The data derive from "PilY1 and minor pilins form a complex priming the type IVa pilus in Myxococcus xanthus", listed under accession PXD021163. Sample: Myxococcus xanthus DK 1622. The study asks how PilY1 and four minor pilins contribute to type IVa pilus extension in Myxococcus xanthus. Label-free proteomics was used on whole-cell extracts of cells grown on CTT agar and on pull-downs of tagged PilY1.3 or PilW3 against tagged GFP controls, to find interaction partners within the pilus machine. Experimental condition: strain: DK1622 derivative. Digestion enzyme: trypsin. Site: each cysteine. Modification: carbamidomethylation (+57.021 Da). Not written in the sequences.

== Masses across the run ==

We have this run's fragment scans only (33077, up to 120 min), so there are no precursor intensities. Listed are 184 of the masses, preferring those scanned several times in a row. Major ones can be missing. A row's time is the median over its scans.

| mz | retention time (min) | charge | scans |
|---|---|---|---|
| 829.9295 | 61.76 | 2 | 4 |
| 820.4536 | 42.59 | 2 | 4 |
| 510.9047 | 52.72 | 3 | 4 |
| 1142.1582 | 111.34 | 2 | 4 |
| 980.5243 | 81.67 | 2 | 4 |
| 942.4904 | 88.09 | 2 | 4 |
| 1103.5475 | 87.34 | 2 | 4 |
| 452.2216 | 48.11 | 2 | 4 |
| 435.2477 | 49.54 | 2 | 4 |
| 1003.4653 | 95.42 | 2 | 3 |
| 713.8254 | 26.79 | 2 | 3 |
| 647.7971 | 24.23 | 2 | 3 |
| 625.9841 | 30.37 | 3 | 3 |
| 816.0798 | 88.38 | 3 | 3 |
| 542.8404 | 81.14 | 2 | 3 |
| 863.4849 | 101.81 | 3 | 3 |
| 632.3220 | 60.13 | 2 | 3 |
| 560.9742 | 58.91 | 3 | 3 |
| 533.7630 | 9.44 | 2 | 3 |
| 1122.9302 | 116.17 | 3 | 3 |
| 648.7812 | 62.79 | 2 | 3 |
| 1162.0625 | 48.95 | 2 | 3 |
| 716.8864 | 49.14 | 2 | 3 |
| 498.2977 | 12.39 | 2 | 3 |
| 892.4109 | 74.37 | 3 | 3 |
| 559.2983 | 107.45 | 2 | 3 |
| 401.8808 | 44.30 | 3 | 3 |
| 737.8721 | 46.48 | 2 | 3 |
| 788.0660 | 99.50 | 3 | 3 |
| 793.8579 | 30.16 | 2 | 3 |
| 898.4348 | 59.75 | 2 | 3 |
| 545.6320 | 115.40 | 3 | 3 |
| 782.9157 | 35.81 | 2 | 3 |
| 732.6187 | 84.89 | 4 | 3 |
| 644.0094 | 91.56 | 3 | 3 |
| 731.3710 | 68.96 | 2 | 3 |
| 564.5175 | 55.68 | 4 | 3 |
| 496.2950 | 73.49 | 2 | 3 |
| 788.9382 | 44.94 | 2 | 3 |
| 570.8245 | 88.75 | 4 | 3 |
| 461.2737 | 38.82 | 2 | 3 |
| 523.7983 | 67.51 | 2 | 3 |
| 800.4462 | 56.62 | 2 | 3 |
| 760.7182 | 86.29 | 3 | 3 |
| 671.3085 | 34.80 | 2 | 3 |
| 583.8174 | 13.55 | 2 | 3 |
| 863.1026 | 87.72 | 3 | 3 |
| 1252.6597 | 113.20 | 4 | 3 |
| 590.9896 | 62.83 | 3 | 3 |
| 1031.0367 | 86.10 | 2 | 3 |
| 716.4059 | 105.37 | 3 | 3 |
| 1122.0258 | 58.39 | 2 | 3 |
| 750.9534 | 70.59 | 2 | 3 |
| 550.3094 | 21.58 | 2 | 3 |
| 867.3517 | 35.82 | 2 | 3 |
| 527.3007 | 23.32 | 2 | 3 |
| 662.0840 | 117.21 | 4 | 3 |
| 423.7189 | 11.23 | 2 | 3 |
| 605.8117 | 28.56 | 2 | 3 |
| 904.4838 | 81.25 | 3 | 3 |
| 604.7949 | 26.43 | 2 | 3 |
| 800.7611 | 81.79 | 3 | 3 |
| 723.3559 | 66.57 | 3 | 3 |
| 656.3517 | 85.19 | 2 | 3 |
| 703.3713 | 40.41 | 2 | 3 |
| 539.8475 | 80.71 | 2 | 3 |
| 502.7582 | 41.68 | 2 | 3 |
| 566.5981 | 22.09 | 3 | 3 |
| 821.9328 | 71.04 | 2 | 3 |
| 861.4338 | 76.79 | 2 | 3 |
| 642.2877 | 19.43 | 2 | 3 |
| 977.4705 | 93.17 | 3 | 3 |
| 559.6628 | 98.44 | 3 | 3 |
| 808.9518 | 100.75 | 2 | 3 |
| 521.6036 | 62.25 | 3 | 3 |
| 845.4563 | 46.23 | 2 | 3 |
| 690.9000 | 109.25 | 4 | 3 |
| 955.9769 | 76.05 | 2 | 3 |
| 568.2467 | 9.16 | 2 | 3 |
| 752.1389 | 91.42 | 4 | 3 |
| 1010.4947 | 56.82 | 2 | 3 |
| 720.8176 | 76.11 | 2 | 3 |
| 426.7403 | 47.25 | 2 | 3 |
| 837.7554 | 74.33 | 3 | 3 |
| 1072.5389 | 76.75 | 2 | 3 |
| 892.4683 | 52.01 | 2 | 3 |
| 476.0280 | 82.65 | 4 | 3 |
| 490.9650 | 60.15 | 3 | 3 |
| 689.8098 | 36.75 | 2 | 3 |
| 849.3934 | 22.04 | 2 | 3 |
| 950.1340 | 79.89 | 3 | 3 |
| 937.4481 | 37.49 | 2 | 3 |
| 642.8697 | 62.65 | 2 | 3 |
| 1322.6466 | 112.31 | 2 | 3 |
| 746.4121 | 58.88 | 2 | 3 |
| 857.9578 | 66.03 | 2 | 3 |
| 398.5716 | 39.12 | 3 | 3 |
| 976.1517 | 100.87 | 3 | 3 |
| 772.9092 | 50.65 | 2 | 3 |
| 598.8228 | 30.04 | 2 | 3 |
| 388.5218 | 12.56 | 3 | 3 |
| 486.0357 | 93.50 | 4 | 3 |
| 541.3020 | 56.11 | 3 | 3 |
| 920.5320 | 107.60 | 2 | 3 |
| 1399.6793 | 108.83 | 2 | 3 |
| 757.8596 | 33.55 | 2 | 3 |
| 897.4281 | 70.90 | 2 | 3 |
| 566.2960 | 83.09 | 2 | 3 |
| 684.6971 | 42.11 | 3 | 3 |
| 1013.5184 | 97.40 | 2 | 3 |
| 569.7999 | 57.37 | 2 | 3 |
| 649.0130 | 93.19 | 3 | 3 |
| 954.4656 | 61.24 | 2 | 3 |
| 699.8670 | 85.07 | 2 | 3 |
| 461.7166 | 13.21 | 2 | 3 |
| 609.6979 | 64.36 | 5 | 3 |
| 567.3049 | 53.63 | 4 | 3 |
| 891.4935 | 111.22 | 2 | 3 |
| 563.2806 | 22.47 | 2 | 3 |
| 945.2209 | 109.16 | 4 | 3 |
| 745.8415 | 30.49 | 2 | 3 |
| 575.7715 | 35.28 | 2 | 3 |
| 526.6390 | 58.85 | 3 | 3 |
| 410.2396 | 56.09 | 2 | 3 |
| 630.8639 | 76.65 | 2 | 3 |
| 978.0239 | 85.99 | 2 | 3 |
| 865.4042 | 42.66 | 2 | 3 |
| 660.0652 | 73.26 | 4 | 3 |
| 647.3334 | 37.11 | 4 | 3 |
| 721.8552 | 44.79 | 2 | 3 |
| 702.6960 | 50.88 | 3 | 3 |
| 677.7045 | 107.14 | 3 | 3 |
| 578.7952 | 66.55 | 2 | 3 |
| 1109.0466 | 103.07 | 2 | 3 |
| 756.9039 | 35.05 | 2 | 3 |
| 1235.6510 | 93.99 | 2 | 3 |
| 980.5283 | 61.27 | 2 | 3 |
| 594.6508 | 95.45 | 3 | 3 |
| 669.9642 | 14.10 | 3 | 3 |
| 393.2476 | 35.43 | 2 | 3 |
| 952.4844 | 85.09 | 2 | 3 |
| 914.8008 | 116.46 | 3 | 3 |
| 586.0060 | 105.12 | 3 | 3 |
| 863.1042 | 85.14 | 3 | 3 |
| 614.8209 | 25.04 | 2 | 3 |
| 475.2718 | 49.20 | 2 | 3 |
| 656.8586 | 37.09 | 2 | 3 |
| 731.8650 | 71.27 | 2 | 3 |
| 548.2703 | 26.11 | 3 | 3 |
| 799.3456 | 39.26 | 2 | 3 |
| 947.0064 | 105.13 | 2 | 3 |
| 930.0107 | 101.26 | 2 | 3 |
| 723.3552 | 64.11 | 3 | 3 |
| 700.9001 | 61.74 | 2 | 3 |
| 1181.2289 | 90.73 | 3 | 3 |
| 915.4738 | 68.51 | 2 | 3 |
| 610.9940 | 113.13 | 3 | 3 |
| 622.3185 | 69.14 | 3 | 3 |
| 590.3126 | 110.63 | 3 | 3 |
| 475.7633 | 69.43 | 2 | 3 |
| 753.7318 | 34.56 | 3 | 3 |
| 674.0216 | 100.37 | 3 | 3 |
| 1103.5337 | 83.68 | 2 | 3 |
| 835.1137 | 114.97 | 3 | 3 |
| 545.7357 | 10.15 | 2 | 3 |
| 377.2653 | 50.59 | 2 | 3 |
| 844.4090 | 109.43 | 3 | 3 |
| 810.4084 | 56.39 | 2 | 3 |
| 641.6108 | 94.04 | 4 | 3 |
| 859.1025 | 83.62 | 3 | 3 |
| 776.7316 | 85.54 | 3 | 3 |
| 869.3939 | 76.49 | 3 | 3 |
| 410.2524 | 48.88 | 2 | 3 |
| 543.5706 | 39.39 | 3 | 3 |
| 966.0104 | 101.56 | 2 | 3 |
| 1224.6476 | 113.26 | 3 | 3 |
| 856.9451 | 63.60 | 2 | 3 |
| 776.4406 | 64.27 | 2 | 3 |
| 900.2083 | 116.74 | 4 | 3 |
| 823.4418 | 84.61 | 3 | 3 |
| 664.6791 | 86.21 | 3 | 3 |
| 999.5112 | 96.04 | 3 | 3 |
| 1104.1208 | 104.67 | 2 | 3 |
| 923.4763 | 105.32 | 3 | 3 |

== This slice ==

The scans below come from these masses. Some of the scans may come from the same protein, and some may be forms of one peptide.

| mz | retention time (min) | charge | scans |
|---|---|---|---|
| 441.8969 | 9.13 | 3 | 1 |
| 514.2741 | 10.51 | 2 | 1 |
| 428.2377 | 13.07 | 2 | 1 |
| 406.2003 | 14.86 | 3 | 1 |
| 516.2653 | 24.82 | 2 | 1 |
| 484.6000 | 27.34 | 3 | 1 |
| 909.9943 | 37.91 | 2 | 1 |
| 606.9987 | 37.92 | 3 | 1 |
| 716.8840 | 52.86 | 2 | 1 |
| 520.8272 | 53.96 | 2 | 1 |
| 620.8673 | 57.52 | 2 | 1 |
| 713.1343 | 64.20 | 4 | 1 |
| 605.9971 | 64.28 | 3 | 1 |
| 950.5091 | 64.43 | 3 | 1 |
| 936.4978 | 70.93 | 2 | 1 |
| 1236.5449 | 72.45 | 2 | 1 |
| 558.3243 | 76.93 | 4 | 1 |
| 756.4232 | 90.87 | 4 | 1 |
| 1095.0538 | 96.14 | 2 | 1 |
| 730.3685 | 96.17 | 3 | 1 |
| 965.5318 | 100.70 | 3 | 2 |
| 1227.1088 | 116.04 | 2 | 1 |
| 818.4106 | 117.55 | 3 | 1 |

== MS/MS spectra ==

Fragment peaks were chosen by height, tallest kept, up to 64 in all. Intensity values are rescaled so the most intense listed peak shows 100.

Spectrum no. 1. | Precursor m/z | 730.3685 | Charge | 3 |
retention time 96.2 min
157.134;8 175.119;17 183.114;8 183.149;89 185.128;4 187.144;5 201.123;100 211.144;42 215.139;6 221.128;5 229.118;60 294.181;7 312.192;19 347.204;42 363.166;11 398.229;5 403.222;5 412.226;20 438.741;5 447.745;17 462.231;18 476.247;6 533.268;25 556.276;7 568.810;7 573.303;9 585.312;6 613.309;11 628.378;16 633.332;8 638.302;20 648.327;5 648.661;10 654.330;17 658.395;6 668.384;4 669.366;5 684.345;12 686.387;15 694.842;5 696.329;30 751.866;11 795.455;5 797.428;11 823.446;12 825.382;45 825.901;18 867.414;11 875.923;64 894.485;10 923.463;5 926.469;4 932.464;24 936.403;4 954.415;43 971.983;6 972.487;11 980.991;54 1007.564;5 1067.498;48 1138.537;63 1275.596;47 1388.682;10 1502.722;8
Peptide call: VEPLTFNLHALEEYADATR 99%
Fragment matches: 157.134 [int(AL-CO)], 175.119 [y1], 183.149 [int(PL-CO)], 185.128 [int(AL)], 187.144 [int(LT-CO)], 201.123 [a2], 211.144 [int(PL)], 215.139 [int(LT)], 229.118 [b2], 294.181 [int(PLT-H2O)], 312.192 [int(PLT)], 347.204 [y3], 363.166 [int(TFN)], 462.231 [y4], 476.247 [int(LTFN)], 533.268 [y5], 573.303 [int(PLTFN)], 638.302 [y11^2], 654.330 [y17^3], 669.366 [b6-H2O], 686.387 [int(PLTFNL)], 694.842 [y12^2], 696.329 [y6], 751.866 [y13^2], 867.414 [y15-NH3^2], 875.923 [y15^2], 923.463 [y16-H2O^2], 932.464 [y16^2], 936.403 [y8-H2O], 954.415 [y8], 971.983 [y17-H2O^2], 972.487 [y17-NH3^2], 980.991 [y17^2], 1067.498 [y9], 1138.537 [y10], 1275.596 [y11], 1388.682 [y12], 1502.722 [y13]

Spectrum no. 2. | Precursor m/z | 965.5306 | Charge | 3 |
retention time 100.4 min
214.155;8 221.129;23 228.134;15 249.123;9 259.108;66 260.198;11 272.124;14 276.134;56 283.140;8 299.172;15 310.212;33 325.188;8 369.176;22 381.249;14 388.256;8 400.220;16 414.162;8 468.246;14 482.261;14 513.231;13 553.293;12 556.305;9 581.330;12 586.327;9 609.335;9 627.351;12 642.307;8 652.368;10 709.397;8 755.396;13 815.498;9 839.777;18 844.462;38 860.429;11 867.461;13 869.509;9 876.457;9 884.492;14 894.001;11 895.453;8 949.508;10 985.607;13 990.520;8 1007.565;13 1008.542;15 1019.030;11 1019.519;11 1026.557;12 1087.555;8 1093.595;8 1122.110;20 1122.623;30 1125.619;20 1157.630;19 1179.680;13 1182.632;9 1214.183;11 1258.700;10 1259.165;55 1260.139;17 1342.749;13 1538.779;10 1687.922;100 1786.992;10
Peptide call: GDVPVIAGTAVQVPTFYGHGLTLNVQLK 99%
Fragment matches: 260.198 [y2], 272.124 [b3], 299.172 [int(AVQ)], 310.212 [int(PVI)], 325.188 [int(QVP)], 369.176 [b4], 381.249 [int(PVIA)], 388.256 [y3], 400.220 [int(TAVQ)], 468.246 [b5], 581.330 [b6], 652.368 [b7], 709.397 [b8], 815.498 [y7], 844.462 [y15^2], 894.001 [y16^2], 949.508 [y17-NH3^2], 985.607 [y9], 1007.565 [y18^2], 1093.595 [y20^2], 1122.110 [y21^2], 1157.630 [y22^2], 1179.680 [y11], 1214.183 [y23^2], 1342.749 [y12], 1687.922 [y15], 1786.992 [y16]

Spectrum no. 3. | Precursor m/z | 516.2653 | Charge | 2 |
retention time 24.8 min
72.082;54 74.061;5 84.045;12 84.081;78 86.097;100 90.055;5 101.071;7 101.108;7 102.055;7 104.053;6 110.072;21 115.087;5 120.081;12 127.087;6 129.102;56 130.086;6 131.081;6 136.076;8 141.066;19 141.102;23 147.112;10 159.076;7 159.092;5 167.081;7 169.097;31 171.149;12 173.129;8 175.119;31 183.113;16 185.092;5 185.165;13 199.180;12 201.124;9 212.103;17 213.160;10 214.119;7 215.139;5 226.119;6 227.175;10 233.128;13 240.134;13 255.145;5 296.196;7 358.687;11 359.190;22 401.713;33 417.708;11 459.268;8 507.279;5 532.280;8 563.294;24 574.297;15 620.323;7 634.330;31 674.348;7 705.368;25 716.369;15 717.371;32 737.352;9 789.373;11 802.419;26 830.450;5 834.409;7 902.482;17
Peptide call: GTAPAAGFSPR 99%
Fragment matches: 74.061 [immonium T], 120.081 [immonium F], 131.081 [a2], 141.066 [b2-H2O], 159.076 [b2], 175.119 [y1], 212.103 [b3-H2O], 240.134 [int(APA)], 255.145 [y2-NH3], 401.713 [y8^2], 563.294 [y5], 634.330 [y6], 705.368 [y7], 802.419 [y8]

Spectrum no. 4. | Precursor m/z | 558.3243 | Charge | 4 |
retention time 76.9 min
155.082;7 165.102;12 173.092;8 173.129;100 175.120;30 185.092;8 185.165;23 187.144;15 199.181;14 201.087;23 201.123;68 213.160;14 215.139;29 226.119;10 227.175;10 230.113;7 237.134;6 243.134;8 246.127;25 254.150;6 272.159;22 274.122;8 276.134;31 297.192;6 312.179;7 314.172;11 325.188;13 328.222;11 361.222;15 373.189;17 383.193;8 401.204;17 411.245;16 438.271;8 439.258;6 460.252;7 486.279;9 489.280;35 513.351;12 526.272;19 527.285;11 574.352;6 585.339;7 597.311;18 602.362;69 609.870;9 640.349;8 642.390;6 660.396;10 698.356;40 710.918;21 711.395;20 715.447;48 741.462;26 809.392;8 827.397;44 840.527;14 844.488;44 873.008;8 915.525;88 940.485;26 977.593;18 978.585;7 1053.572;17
Peptide call: IVCLPGAVTTAAVHVVEPLRK 99%
Fragment matches: 185.165 [a2], 213.160 [b2], 373.189 [b3], 486.279 [b4], 513.351 [y4], 574.352 [y10^2], 609.870 [y11^2], 640.349 [b6], 642.390 [y5], 660.396 [y12^2], 710.918 [y13^2], 741.462 [y6], 840.527 [y7], 873.008 [y17^2], 977.593 [y8]
Probable second peptide in the scan: GAFQTLLIETADVHR, 3+, precursor 557.63. Ions: 175.120 [y1], 276.134 [b3], 312.179 [y2], 411.245 [y3], 526.272 [y4], 597.311 [y5], 698.356 [y6], 827.397 [y7], 844.488 [b8], 940.485 [y8], 1053.572 [y9]

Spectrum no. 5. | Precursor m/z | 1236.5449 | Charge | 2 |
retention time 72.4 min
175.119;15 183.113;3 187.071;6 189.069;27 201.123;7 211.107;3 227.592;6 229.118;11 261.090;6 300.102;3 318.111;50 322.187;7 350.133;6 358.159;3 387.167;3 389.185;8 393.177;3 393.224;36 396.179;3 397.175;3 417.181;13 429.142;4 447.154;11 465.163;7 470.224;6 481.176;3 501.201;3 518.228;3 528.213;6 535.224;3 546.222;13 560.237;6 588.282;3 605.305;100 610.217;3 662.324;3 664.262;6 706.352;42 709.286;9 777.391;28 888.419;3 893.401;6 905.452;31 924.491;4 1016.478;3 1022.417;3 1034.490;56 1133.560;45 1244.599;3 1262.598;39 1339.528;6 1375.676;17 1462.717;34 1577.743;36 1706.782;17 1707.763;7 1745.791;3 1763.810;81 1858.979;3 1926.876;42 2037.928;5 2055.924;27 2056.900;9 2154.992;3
Peptide call: GMEVEYGEDSLEVEQATPDAFR 99%
Fragment matches: 175.119 [y1], 183.113 [int(SL-H2O)], 187.071 [int(GE)], 189.069 [b2], 201.123 [int(SL)], 211.107 [int(EV-H2O)], 229.118 [int(EV)], 261.090 [int(ME)], 300.102 [b3-H2O], 318.111 [b3], 322.187 [y2], 350.133 [int(EYG)], 358.159 [int(EVE)], 389.185 [a4], 393.224 [y3], 417.181 [b4], 465.163 [int(YGED)], 518.228 [a5], 528.213 [b5-H2O], 546.222 [b5], 588.282 [y5-NH3], 605.305 [y5], 706.352 [y6], 709.286 [b6], 777.391 [y7], 888.419 [y8-NH3], 905.452 [y8], 1016.478 [y9-H2O], 1034.490 [y9], 1133.560 [y10], 1244.599 [y11-H2O], 1262.598 [y11], 1339.528 [b12], 1375.676 [y12], 1462.717 [y13], 1577.743 [y14], 1706.782 [y15], 1745.791 [y16-H2O], 1763.810 [y16], 1926.876 [y17], 2055.924 [y18], 2154.992 [y19]

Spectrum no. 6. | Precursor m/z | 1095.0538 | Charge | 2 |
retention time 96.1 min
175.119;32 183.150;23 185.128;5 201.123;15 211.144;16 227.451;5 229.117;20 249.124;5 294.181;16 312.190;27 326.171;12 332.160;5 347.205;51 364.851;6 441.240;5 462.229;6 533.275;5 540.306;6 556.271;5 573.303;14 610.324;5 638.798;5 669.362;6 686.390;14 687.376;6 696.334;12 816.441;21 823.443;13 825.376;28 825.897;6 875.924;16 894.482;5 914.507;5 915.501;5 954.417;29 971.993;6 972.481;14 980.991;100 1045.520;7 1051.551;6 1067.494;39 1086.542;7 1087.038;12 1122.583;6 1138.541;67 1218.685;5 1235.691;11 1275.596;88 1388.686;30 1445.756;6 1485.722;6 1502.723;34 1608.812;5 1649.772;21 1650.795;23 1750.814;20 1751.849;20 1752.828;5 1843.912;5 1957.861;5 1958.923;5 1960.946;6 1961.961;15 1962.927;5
Same neutral mass as scan 1, at another charge and at about the same time. Recurring here: that scan's y8, y9, y10, y11, y12, y13, y15^2 and y17^2.
Peptide call: VEPLTFNLHALEEYADATR 90%
Fragment matches: 175.119 [y1], 183.150 [int(PL-CO)], 185.128 [int(AL)], 201.123 [a2], 211.144 [int(PL)], 229.117 [b2], 249.124 [int(TF)], 294.181 [int(PLT-H2O)], 312.190 [int(PLT)], 326.171 [b3], 347.205 [y3], 462.229 [y4], 533.275 [y5], 540.306 [b5], 573.303 [int(PLTFN)], 669.362 [b6-H2O], 686.390 [int(PLTFNL)], 687.376 [b6], 696.334 [y6], 825.376 [y7], 875.924 [y15^2], 914.507 [b8], 954.417 [y8], 971.993 [y17-H2O^2], 972.481 [y17-NH3^2], 980.991 [y17^2], 1045.520 [y18^2], 1051.551 [b9], 1067.494 [y9], 1086.542 [parent-NH3^2], 1087.038 [parent-NH3^2+i], 1122.583 [b10], 1138.541 [y10], 1235.691 [b11], 1275.596 [y11], 1388.686 [y12], 1485.722 [y13-NH3], 1502.723 [y13], 1649.772 [y14], 1750.814 [y15], 1960.946 [y17]

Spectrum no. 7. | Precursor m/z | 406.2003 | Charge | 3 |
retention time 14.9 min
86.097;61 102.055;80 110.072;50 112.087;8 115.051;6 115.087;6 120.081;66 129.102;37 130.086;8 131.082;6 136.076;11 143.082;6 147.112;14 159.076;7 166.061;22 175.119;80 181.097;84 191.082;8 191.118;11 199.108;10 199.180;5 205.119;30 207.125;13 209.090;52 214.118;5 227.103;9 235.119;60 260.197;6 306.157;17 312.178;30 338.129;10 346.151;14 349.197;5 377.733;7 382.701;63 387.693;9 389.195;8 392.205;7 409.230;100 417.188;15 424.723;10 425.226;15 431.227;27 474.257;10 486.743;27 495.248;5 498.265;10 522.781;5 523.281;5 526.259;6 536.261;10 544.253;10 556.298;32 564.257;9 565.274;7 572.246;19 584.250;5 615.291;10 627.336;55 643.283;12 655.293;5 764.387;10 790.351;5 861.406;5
Peptide call: EPEPHAFPHR 99%
Fragment matches: 102.055 [a1], 110.072 [immonium H], 112.087 [immonium R-NH3], 120.081 [immonium F], 175.119 [y1], 199.108 [a2], 205.119 [y3^2], 207.125 [int(PH-CO)], 209.090 [b2-H2O], 227.103 [b2], 235.119 [int(PH)], 306.157 [int(PHA)], 312.178 [y2], 382.701 [y6^2], 392.205 [y3-NH3], 409.230 [y3], 431.227 [y7^2], 486.743 [y8-H2O^2], 556.298 [y4], 572.246 [b5-H2O], 627.336 [y5], 643.283 [b6-H2O], 764.387 [y6], 790.351 [b7-H2O]

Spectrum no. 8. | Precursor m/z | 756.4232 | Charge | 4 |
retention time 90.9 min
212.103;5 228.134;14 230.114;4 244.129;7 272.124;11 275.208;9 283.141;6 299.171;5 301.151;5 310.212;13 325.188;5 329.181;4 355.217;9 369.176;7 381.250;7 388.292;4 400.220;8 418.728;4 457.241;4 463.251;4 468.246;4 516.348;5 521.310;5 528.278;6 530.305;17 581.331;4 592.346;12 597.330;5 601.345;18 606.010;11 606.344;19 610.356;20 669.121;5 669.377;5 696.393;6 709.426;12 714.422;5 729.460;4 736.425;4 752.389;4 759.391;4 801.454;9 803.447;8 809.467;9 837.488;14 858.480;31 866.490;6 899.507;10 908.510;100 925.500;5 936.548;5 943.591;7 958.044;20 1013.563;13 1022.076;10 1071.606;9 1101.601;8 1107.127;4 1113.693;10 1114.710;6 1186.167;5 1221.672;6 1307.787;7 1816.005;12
Relative to scan 2, this peptide measures about 128.09 Da heavier. The peaks in common include that scan's b3, b4, b5 and b6. Shifted by that mass: that scan's y2 to 388.292 (y3 here), y3 to 516.348 (y4 here), y7 to 943.591 (y8 here), y9 to 1113.693 (y10 here), y11 to 1307.787 (y12 here).
Peptide call: GDVPVIAGTAVQVPTFYGHGLTLNVQLKK 99%
Fragment matches: 212.103 [int(AGT-H2O)], 228.134 [int(VQ)], 230.114 [int(AGT)], 244.129 [a3], 272.124 [b3], 275.208 [y2], 299.171 [int(AVQ)], 301.151 [int(AGTA)], 310.212 [int(PVI)], 325.188 [int(QVP)], 329.181 [int(TLN)], 369.176 [b4], 381.250 [int(PVIA)], 388.292 [y3], 400.220 [int(TAVQ)], 468.246 [b5], 516.348 [y4], 581.331 [b6], 606.010 [y16^3], 606.344 [y16^3+i], 729.460 [y6], 809.467 [y14^2], 899.507 [y16-H2O^2], 908.510 [y16^2], 943.591 [y8], 958.044 [y17^2], 1013.563 [y18-NH3^2], 1022.076 [y18^2], 1071.606 [y19^2], 1107.127 [y20^2], 1113.693 [y10], 1186.167 [y22^2], 1221.672 [y23^2], 1307.787 [y12], 1816.005 [y16]

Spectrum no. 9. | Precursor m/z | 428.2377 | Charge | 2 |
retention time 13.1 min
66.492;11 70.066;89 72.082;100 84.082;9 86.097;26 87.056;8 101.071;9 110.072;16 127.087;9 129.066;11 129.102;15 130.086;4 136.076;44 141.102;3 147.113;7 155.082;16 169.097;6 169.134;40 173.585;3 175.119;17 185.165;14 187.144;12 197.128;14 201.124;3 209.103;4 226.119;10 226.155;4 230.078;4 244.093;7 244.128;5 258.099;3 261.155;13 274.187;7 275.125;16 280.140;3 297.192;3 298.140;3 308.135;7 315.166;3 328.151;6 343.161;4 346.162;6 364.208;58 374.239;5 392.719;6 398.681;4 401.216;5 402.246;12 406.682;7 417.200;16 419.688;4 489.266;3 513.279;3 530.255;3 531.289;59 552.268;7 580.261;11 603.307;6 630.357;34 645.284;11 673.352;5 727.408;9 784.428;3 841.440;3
Peptide call: AGPVEQVR 99%
Fragment matches: 70.066 [immonium P], 72.082 [immonium V], 101.071 [a2], 127.087 [int(GP-CO)], 129.066 [b2], 155.082 [int(GP)], 169.134 [int(PV-CO)], 175.119 [y1], 197.128 [int(PV)], 226.119 [b3], 274.187 [y2], 364.208 [y6^2], 392.719 [y7^2], 402.246 [y3], 513.279 [y4-H2O], 531.289 [y4], 630.357 [y5], 727.408 [y6], 784.428 [y7]

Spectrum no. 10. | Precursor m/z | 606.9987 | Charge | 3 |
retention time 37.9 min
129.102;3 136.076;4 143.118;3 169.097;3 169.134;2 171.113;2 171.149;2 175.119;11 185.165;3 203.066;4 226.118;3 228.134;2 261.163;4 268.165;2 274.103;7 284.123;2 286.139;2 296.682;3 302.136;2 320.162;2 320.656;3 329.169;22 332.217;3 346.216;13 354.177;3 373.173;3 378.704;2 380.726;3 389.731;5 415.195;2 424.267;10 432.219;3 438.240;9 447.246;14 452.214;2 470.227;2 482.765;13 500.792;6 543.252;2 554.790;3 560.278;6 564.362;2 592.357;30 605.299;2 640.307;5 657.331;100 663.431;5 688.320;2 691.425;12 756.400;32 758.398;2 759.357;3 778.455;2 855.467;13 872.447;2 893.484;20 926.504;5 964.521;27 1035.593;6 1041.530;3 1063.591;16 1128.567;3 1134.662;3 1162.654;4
Peptide call: ARPVPAVSDAVVPQQER 99%
Fragment matches: 143.118 [int(AV-CO)], 169.097 [int(PA)], 171.113 [int(AV)], 175.119 [y1], 203.066 [int(SD)], 226.118 [int(PQ)], 261.163 [b5^2], 268.165 [int(VPA)], 274.103 [int(SDA)], 284.123 [int(VSD-H2O)], 286.139 [int(DAV)], 296.682 [b6^2], 302.136 [int(VSD)], 320.162 [y5-H2O^2], 320.656 [y5-NH3^2], 329.169 [y5^2], 346.216 [b7^2], 354.177 [int(PQQ)], 373.173 [int(AVSD)], 378.704 [y6^2], 380.726 [b8-H2O^2], 389.731 [b8^2], 415.195 [y3-NH3], 424.267 [b4], 432.219 [y3], 438.240 [b9-H2O^2], 447.246 [b9^2], 470.227 [int(PAVSD)], 482.765 [b10^2], 543.252 [y4-NH3], 560.278 [y4], 564.362 [a6], 592.357 [b6], 640.307 [y5-NH3], 657.331 [y5], 663.431 [a7], 691.425 [b7], 756.400 [y6], 778.455 [b8], 855.467 [y7], 893.484 [b9], 926.504 [y8], 964.521 [b10], 1035.593 [a11], 1041.530 [y9], 1063.591 [b11], 1128.567 [y10], 1134.662 [a12], 1162.654 [b12]

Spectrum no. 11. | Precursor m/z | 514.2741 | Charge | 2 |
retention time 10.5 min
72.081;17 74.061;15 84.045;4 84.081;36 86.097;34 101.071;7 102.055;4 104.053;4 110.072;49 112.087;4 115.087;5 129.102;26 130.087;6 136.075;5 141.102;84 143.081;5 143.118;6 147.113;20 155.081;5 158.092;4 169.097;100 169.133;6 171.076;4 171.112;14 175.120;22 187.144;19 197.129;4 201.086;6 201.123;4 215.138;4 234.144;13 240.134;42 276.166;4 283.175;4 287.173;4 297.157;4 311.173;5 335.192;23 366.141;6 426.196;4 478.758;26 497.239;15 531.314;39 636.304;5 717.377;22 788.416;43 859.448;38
Peptide call: APAAGEPVTSK 99%
Fragment matches: 72.081 [immonium V], 74.061 [immonium T], 84.045 [immonium E-H2O], 84.081 [immonium K-NH3], 102.055 [immonium E], 115.087 [int(AA-CO)], 129.102 [y1-H2O], 130.087 [y1-NH3], 141.102 [a2], 143.081 [int(AA)], 147.113 [y1], 169.097 [b2], 169.133 [int(PV-CO)], 197.129 [int(PV)], 201.123 [int(VT)], 234.144 [y2], 240.134 [b3], 283.175 [a4], 297.157 [int(PAAG)], 311.173 [b4], 335.192 [y3], 426.196 [int(PAAGE)], 478.758 [y10^2], 497.239 [b6], 531.314 [y5], 717.377 [y7], 788.416 [y8], 859.448 [y9]

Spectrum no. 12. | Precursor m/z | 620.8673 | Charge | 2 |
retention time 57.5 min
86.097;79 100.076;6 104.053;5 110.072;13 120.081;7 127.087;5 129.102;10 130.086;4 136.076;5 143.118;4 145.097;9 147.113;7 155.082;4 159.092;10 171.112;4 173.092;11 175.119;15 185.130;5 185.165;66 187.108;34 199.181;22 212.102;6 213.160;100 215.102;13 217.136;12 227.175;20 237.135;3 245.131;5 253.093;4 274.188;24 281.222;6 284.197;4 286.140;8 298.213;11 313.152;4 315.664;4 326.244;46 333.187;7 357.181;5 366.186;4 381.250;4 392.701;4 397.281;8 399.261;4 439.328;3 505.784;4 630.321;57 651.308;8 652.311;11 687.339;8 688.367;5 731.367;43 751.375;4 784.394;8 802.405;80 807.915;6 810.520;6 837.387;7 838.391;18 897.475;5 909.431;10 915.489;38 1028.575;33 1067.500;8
Peptide call: LVLLATPAEASR 99%
Fragment matches: 86.097 [immonium L/I], 145.097 [int(AT-CO)], 155.082 [int(AT-H2O)], 173.092 [int(AT)], 175.119 [y1], 185.130 [int(LA)], 185.165 [a2], 199.181 [int(LL-CO)], 213.160 [b2], 227.175 [int(LL)], 298.213 [int(LLA)], 315.664 [y6^2], 326.244 [b3], 333.187 [y3], 357.181 [y7-H2O^2], 366.186 [y7^2], 392.701 [y8-H2O^2], 397.281 [int(VLLA)], 399.261 [int(LLAT)], 439.328 [b4], 505.784 [y10-H2O^2], 630.321 [y6], 731.367 [y7], 784.394 [y8-H2O], 802.405 [y8], 897.475 [y9-H2O], 915.489 [y9], 1028.575 [y10]

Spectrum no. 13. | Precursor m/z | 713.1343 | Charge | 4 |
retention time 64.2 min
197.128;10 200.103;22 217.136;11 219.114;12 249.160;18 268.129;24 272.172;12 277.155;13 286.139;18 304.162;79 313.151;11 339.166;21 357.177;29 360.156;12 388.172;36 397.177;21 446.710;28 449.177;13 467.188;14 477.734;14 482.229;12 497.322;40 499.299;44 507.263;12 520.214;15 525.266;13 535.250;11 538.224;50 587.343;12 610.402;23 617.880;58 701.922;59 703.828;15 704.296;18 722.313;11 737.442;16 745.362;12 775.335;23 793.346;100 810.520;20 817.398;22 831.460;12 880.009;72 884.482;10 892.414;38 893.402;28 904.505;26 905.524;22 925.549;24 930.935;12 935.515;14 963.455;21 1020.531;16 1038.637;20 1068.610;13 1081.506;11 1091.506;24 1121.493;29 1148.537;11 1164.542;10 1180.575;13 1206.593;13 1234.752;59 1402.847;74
Peptide call: EHEAAPSAVAQPSTAPAPVIDTVLPKPR 98%
Fragment matches: 197.128 [int(PV)], 200.103 [int(AQ)], 249.160 [y4^2], 268.129 [int(PST-H2O)], 272.172 [y2], 286.139 [int(PST)], 313.151 [int(QPS)], 357.177 [int(PSTA)], 388.172 [b8-H2O^2], 397.177 [b8^2], 446.710 [b9^2], 449.177 [b4-H2O], 467.188 [b4], 482.229 [b10^2], 497.322 [y4], 520.214 [b5-H2O], 525.266 [int(PSTAPA)], 538.224 [b5], 610.402 [y5], 617.880 [y11^2], 701.922 [y13^2], 704.296 [b7-H2O], 722.313 [b7], 737.442 [y14^2], 775.335 [b8-H2O], 793.346 [b8], 810.520 [y7], 880.009 [y17^2], 892.414 [b9], 925.549 [y8], 935.515 [y18-NH3^2], 963.455 [b10], 1038.637 [y9], 1091.506 [b11], 1234.752 [y11], 1402.847 [y13]

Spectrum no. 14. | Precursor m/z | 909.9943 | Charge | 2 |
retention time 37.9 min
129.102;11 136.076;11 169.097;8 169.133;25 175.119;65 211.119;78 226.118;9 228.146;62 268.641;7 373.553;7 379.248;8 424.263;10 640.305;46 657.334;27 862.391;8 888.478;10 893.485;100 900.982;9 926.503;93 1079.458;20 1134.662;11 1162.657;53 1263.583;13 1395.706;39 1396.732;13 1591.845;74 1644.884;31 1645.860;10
Same neutral mass as scan 10, in a different charge state and at about the same time. Shared peaks include scan 10's b4, b9, b12, y1, y5 and y8.
Peptide call: ARPVPAVSDAVVPQQER 90%
Fragment matches: 169.097 [int(PA)], 175.119 [y1], 211.119 [b2-NH3], 226.118 [int(PQ)], 228.146 [b2], 424.263 [b4], 640.305 [y5-NH3], 657.334 [y5], 893.485 [b9], 900.982 [parent-H2O^2], 926.503 [y8], 1134.662 [a12], 1162.657 [b12], 1395.706 [y13], 1591.845 [y15], 1644.884 [b16]

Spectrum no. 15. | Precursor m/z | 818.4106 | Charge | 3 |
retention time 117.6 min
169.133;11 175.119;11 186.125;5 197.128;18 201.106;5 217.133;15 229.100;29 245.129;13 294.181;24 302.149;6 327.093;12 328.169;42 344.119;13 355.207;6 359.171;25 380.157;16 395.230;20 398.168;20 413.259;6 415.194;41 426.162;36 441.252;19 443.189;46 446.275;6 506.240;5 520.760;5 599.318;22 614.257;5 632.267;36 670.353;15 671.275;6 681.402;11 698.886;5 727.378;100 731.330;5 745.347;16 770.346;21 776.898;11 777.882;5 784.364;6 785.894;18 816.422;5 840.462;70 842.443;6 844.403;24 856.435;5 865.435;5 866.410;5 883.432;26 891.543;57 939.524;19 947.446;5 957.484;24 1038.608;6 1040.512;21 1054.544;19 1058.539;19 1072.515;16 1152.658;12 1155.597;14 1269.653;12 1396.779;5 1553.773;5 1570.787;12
Peptide call: GDGNVPMVLPGFNTDVLGAGFTFK 99%
Fragment matches: 201.106 [int(PM-CO)], 229.100 [int(PM)], 294.181 [y2], 302.149 [int(PGF)], 327.093 [b4-NH3], 328.169 [int(VPM)], 344.119 [b4], 395.230 [y3], 415.194 [a5], 426.162 [b5-NH3], 441.252 [int(PMVL)], 443.189 [b5], 599.318 [y5], 632.267 [int(PGFNTD)], 670.353 [y6], 671.275 [b7], 727.378 [y7], 770.346 [b8], 776.898 [y15-H2O^2], 785.894 [y15^2], 840.462 [y8], 842.443 [y16^2], 865.435 [b9-H2O], 866.410 [b9-NH3], 883.432 [b9], 939.524 [y9], 957.484 [y18^2], 1054.544 [y10], 1155.597 [y11], 1269.653 [y12], 1553.773 [y15-NH3], 1570.787 [y15]
Probable second peptide in the scan: VPVGPCSFITPFNFPLNLVAHK, 3+, precursor 818.77. Ions: 197.128 [b2], 355.207 [y3], 681.402 [y6], 844.403 [b8], 891.543 [y8], 1038.608 [y9], 1058.539 [b10], 1396.779 [y12]

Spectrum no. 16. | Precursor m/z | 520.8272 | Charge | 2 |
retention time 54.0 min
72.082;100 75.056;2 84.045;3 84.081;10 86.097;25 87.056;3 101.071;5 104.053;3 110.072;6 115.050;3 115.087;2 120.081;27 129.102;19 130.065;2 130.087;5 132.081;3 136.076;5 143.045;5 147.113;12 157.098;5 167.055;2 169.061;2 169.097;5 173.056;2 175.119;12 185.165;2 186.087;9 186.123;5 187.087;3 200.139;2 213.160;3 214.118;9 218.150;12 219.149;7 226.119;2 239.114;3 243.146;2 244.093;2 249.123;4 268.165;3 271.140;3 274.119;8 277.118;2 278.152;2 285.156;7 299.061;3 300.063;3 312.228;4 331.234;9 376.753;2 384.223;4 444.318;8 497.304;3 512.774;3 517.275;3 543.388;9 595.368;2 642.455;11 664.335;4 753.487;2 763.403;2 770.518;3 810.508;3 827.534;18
Peptide call: GGVGQVVLLAK 99%
Fragment matches: 72.082 [immonium V], 84.045 [immonium Q-NH3], 84.081 [immonium K-NH3], 86.097 [immonium L/I], 87.056 [a2], 101.071 [immonium Q], 115.050 [b2], 129.102 [y1-H2O], 130.087 [y1-NH3], 147.113 [y1], 157.098 [int(GV)], 185.165 [int(VL-CO)], 186.087 [int(GQ)], 186.123 [a3], 200.139 [y2-H2O], 213.160 [int(VL)], 214.118 [b3], 218.150 [y2], 243.146 [a4], 271.140 [b4], 285.156 [int(VGQ)], 312.228 [int(VVL)], 331.234 [y3], 384.223 [int(VGQV)], 444.318 [y4], 543.388 [y5], 642.455 [y6], 753.487 [y7-NH3], 770.518 [y7], 810.508 [y8-NH3], 827.534 [y8]

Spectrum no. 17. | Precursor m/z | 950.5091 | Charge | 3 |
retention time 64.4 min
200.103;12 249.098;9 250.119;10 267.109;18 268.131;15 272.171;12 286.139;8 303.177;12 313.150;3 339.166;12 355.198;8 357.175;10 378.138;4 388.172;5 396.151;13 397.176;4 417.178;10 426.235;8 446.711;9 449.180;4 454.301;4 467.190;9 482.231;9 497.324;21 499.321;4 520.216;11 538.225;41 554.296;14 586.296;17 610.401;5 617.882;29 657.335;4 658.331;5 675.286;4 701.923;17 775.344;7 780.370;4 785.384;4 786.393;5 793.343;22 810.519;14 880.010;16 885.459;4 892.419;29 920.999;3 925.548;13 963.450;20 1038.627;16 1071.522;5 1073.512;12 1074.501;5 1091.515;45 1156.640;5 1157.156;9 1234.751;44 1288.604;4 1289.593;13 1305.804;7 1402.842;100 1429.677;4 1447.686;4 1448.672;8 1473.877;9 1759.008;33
The same neutral mass as scan 13, at another charge and at about the same time. The peaks in common include scan 13's y7, y8, y9, y11, y11^2, y13, y13^2 and y17^2.
Peptide call: EHEAAPSAVAQPSTAPAPVIDTVLPKPR 99%
Fragment matches: 200.103 [int(AQ)], 249.098 [b2-H2O], 267.109 [b2], 268.131 [int(PST-H2O)], 272.171 [y2], 286.139 [int(PST)], 313.150 [int(QPS)], 355.198 [int(PSAV)], 357.175 [int(PSTA)], 378.138 [b3-H2O], 388.172 [b8-H2O^2], 396.151 [b3], 397.176 [b8^2], 426.235 [int(PSAVA)], 446.711 [b9^2], 449.180 [b4-H2O], 467.190 [b4], 482.231 [b10^2], 497.324 [y4], 520.216 [b5-H2O], 538.225 [b5], 554.296 [int(PSAVAQ)], 610.401 [y5], 617.882 [y11^2], 701.923 [y13^2], 775.344 [b8-H2O], 793.343 [b8], 810.519 [y7], 880.010 [y17^2], 892.419 [b9], 925.548 [y8], 963.450 [b10], 1038.627 [y9], 1073.512 [b11-H2O], 1091.515 [b11], 1156.640 [y23^2], 1234.751 [y11], 1305.804 [y12], 1402.842 [y13], 1429.677 [b15-H2O], 1447.686 [b15], 1473.877 [y14], 1759.008 [y17]

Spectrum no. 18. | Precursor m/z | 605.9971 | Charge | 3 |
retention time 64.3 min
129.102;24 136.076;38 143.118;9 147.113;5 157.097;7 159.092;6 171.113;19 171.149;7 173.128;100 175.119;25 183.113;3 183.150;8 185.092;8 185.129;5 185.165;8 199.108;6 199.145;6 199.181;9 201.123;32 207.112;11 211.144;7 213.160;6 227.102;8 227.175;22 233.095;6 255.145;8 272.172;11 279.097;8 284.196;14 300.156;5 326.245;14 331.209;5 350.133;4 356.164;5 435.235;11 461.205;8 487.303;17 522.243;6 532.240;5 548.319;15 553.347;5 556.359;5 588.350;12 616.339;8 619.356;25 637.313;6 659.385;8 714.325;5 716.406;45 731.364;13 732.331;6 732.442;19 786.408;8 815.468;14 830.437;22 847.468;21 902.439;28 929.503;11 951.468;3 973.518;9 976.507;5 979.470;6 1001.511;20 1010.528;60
Peptide call: MRDDLTIGVVGATGVVGR 99%
Fragment matches: 175.119 [y1], 331.209 [y3], 487.303 [y5], 588.350 [y6], 659.385 [y7], 714.325 [b6-H2O], 716.406 [y8], 732.331 [b6], 815.468 [y9], 902.439 [b8], 973.518 [a9], 1001.511 [b9]
Probable second peptide in the scan: TVYDLALYPR, 2+, precursor 605.83. Ions: 201.123 [b2], 272.172 [y2], 435.235 [y3], 548.319 [y4], 619.356 [y5], 732.442 [y6], 847.468 [y7], 1010.528 [y8]

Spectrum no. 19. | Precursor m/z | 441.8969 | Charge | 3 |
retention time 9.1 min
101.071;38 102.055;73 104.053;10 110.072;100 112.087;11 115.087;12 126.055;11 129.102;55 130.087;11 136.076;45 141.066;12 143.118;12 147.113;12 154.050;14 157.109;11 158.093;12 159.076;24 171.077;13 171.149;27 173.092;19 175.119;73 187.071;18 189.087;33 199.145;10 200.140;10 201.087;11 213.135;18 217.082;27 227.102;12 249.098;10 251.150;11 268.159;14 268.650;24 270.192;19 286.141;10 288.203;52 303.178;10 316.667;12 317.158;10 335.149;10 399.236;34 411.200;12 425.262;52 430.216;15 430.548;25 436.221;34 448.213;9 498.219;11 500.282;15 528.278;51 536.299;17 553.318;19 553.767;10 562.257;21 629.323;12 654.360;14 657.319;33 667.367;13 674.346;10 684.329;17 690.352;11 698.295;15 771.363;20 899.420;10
Peptide call: RLEEENQHLR 99%
Fragment matches: 101.071 [immonium Q], 102.055 [immonium E], 110.072 [immonium H], 112.087 [immonium R-NH3], 157.109 [y1-H2O], 158.093 [y1-NH3], 175.119 [y1], 213.135 [y3^2], 251.150 [int(HL)], 268.650 [y4-NH3^2], 270.192 [b2], 288.203 [y2], 399.236 [b3], 425.262 [y3], 436.221 [parent-NH3^3], 500.282 [a4], 528.278 [b4], 536.299 [y4-NH3], 553.318 [y4], 629.323 [a5], 657.319 [b5], 667.367 [y5], 771.363 [b6], 899.420 [b7]

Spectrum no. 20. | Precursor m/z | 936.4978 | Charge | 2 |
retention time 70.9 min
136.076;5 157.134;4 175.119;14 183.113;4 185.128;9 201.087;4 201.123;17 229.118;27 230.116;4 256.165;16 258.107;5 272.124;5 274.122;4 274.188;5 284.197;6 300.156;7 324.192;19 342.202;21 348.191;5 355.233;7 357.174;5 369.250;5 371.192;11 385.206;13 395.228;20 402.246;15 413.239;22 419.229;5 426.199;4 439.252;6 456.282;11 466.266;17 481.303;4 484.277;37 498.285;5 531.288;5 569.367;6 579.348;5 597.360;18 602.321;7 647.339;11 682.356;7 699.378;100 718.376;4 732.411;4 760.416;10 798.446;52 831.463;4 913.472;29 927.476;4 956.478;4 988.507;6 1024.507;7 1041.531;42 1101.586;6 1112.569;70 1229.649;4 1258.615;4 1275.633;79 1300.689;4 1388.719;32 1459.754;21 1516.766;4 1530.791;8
Peptide call: EVLAALYAQDVPAEQVR 99%
Fragment matches: 136.076 [immonium Y], 157.134 [int(LA-CO)], 175.119 [y1], 185.128 [int(LA)], 201.087 [int(AE)], 201.123 [a2], 229.118 [b2], 256.165 [int(LAA)], 274.188 [y2], 284.197 [int(VLA)], 324.192 [b3-H2O], 342.202 [b3], 348.191 [int(ALY)], 355.233 [int(VLAA)], 369.250 [int(LAAL)], 395.228 [b4-H2O], 402.246 [y3], 413.239 [b4], 419.229 [int(AALY)], 426.199 [int(PAEQ)], 456.282 [a5], 466.266 [b5-H2O], 484.277 [b5], 531.288 [y4], 569.367 [a6], 579.348 [b6-H2O], 597.360 [b6], 602.321 [y5], 682.356 [y6-NH3], 699.378 [y6], 760.416 [b7], 798.446 [y7], 831.463 [b8], 913.472 [y8], 1024.507 [y9-NH3], 1041.531 [y9], 1112.569 [y10], 1258.615 [y11-NH3], 1275.633 [y11], 1388.719 [y12], 1459.754 [y13], 1530.791 [y14]
Probable second peptide in the scan: QEVNTAQLDLESALANR, 2+, precursor 936.48. Ions: 258.107 [b2], 357.174 [b3], 988.507 [y9], 1101.586 [y10], 1229.649 [y11], 1300.689 [y12]

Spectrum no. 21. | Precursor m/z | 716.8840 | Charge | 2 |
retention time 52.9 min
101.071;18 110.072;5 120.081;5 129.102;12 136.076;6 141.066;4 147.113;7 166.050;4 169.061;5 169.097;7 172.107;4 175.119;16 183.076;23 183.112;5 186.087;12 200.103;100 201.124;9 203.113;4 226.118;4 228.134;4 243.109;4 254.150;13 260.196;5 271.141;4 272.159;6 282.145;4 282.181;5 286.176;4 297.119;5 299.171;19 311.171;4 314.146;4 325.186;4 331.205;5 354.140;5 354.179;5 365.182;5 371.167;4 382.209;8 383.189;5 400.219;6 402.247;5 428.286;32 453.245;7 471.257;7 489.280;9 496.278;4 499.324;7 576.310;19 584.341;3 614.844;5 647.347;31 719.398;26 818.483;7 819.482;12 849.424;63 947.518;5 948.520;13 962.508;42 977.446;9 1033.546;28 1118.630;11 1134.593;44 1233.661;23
Peptide call: AQVTALMAASSAGVR 99%
Fragment matches: 101.071 [immonium Q], 172.107 [a2], 175.119 [y1], 183.076 [b2-NH3], 183.112 [int(VT-H2O)], 200.103 [b2], 201.124 [int(VT)], 228.134 [int(QV)], 254.150 [int(VTA-H2O)], 272.159 [int(VTA)], 282.145 [b3-NH3], 286.176 [int(TAL)], 299.171 [b3], 382.209 [b4-H2O], 383.189 [b4-NH3], 400.219 [b4], 402.247 [y4], 453.245 [b5-H2O], 471.257 [b5], 489.280 [y5], 576.310 [y6], 584.341 [b6], 647.347 [y7], 849.424 [y9], 962.508 [y10], 1033.546 [y11], 1134.593 [y12], 1233.661 [y13]

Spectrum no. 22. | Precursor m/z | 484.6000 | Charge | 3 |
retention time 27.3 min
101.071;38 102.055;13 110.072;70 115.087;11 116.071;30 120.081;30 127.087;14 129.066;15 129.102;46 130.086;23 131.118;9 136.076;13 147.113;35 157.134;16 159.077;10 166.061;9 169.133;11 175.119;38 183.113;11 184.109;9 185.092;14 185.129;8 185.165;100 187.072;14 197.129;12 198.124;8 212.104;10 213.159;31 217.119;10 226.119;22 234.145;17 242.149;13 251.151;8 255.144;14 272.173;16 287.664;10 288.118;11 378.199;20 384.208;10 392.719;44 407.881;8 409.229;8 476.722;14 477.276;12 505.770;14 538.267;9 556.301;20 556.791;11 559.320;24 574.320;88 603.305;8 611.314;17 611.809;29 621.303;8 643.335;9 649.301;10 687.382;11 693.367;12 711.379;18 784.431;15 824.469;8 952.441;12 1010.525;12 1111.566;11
Peptide call: VLQTGELHPVGSSK 99%
Fragment matches: 101.071 [immonium Q], 102.055 [immonium E], 110.072 [immonium H], 129.102 [y1-H2O], 130.086 [y1-NH3], 147.113 [y1], 159.077 [int(TG)], 169.133 [int(PV-CO)], 185.165 [a2], 187.072 [int(GE)], 197.129 [int(PV)], 213.159 [b2], 217.119 [y2-NH3], 234.145 [y2], 242.149 [int(LQ)], 251.151 [int(LH)], 287.664 [y6^2], 288.118 [int(TGE)], 378.199 [y4], 505.770 [y10^2], 574.320 [y6], 611.314 [b6-NH3], 611.809 [y12-NH3^2], 693.367 [y7-H2O], 711.379 [y7], 824.469 [y8], 1010.525 [y10], 1111.566 [y11]

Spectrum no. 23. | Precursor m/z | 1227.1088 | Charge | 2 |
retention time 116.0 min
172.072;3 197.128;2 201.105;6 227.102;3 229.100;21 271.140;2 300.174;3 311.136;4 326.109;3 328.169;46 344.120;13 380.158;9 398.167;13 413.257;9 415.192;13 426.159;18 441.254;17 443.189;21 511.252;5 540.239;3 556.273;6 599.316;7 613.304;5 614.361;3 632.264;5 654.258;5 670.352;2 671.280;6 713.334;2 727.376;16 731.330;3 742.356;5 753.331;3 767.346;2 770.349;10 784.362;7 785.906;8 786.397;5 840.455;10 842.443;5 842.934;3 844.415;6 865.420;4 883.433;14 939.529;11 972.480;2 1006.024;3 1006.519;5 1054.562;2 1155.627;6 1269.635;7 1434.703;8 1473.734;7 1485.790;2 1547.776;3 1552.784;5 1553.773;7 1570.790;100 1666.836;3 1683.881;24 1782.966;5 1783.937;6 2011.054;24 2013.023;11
Same neutral mass as scan 15, at another charge, but 2 min earlier. The peaks in common include scan 15's y7, y8, y9, y10, y12, y15, y15^2 and y16^2.
Peptide call: GDGNVPMVLPGFNTDVLGAGFTFK 99%
Fragment matches: 172.072 [int(GN)], 197.128 [int(VP)], 201.105 [int(PM-CO)], 229.100 [int(PM)], 271.140 [int(GNV)], 326.109 [b4-H2O], 328.169 [int(VPM)], 344.120 [b4], 415.192 [a5], 426.159 [b5-NH3], 441.254 [int(PMVL)], 443.189 [b5], 540.239 [b6], 599.316 [y5], 632.264 [int(PGFNTD)], 654.258 [b7-NH3], 670.352 [y6], 671.280 [b7], 727.376 [y7], 742.356 [a8], 753.331 [b8-NH3], 770.349 [b8], 785.906 [y15^2], 840.455 [y8], 842.443 [y16^2], 865.420 [b9-H2O], 883.433 [b9], 939.529 [y9], 1006.024 [y19^2], 1006.519 [y19^2+i], 1054.562 [y10], 1155.627 [y11], 1269.635 [y12], 1473.734 [y14], 1552.784 [y15-H2O], 1553.773 [y15-NH3], 1570.790 [y15], 1666.836 [y16-NH3], 1683.881 [y16], 1782.966 [y17], 2011.054 [y19]

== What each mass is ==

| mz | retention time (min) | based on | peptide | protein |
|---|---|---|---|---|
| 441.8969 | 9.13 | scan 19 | RLEEENQHLR | Sigma-54 dependent DNA-binding response regulator (Q1CWG7) |
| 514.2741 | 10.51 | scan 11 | APAAGEPVTSK | Conserved domain protein (Q1D1I9) |
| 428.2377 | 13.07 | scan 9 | AGPVEQVR | Semialdehyde dehydrogenase family protein (Q1D994) |
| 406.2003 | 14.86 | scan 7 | EPEPHAFPHR | Semialdehyde dehydrogenase family protein (Q1D994) |
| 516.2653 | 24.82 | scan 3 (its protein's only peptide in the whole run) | GTAPAAGFSPR | YdhG-like domain-containing protein (Q1D9G5) (rests on one peptide) |
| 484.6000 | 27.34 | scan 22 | VLQTGELHPVGSSK | Sigma-54 dependent DNA-binding response regulator (Q1CWG7) |
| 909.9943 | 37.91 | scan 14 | ARPVPAVSDAVVPQQER | Conserved domain protein (Q1D1I9) |
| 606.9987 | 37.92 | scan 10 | ARPVPAVSDAVVPQQER | Conserved domain protein (Q1D1I9) |
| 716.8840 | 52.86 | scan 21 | AQVTALMAASSAGVR | Semialdehyde dehydrogenase family protein (Q1D994) |
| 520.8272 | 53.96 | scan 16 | GGVGQVVLLAK | Conserved domain protein (Q1D1I9) |
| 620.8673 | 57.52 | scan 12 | LVLLATPAEASR | Semialdehyde dehydrogenase family protein (Q1D994) |
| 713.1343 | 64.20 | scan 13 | EHEAAPSAVAQPSTAPAPVIDTVLPKPR | Conserved domain protein (Q1D1I9) |
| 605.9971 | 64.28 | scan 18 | MRDDLTIGVVGATGVVGR | Semialdehyde dehydrogenase family protein (Q1D994) |
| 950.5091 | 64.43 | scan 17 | EHEAAPSAVAQPSTAPAPVIDTVLPKPR | Conserved domain protein (Q1D1I9) |
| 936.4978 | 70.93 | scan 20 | EVLAALYAQDVPAEQVR | Semialdehyde dehydrogenase family protein (Q1D994) |
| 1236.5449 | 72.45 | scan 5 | GMEVEYGEDSLEVEQATPDAFR | Semialdehyde dehydrogenase family protein (Q1D994) |
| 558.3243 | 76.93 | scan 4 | IVCLPGAVTTAAVHVVEPLRK | Semialdehyde dehydrogenase family protein (Q1D994) |
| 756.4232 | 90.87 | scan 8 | GDVPVIAGTAVQVPTFYGHGLTLNVQLKK | Semialdehyde dehydrogenase family protein (Q1D994) |
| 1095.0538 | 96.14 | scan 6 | VEPLTFNLHALEEYADATR | Conserved domain protein (Q1D1I9) |
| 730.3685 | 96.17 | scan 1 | VEPLTFNLHALEEYADATR | Conserved domain protein (Q1D1I9) |
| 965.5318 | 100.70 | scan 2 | GDVPVIAGTAVQVPTFYGHGLTLNVQLK | Semialdehyde dehydrogenase family protein (Q1D994) |
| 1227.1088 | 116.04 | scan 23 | GDGNVPMVLPGFNTDVLGAGFTFK | Semialdehyde dehydrogenase family protein (Q1D994) |
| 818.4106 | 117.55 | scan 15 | GDGNVPMVLPGFNTDVLGAGFTFK | Semialdehyde dehydrogenase family protein (Q1D994) |

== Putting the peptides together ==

- Scans 1, 6, 10, 11, 13, 14, 16 and 17: 5 peptides of Conserved domain protein (MXAN_5334, Q1D1I9). These scans cover residues 43-61, 70-80, 128-144, 149-176 and 207-217 of its 254 residues.
- Scans 2, 4, 5, 7, 8, 9, 12, 15, 18, 20, 21 and 23: 11 peptides of Semialdehyde dehydrogenase family protein (MXAN_2560, Q1D994). These scans cover residues 1-35, 44-65, 69-80, 102-125, 128-148, 155-169, 186-195 and 232-268 of its 344 residues.
- Scans 19 and 22: 2 peptides of Sigma-54 dependent DNA-binding response regulator (MXAN_7143, Q1CWG7). These scans cover residues 154-163 and 287-300 of its 477 residues.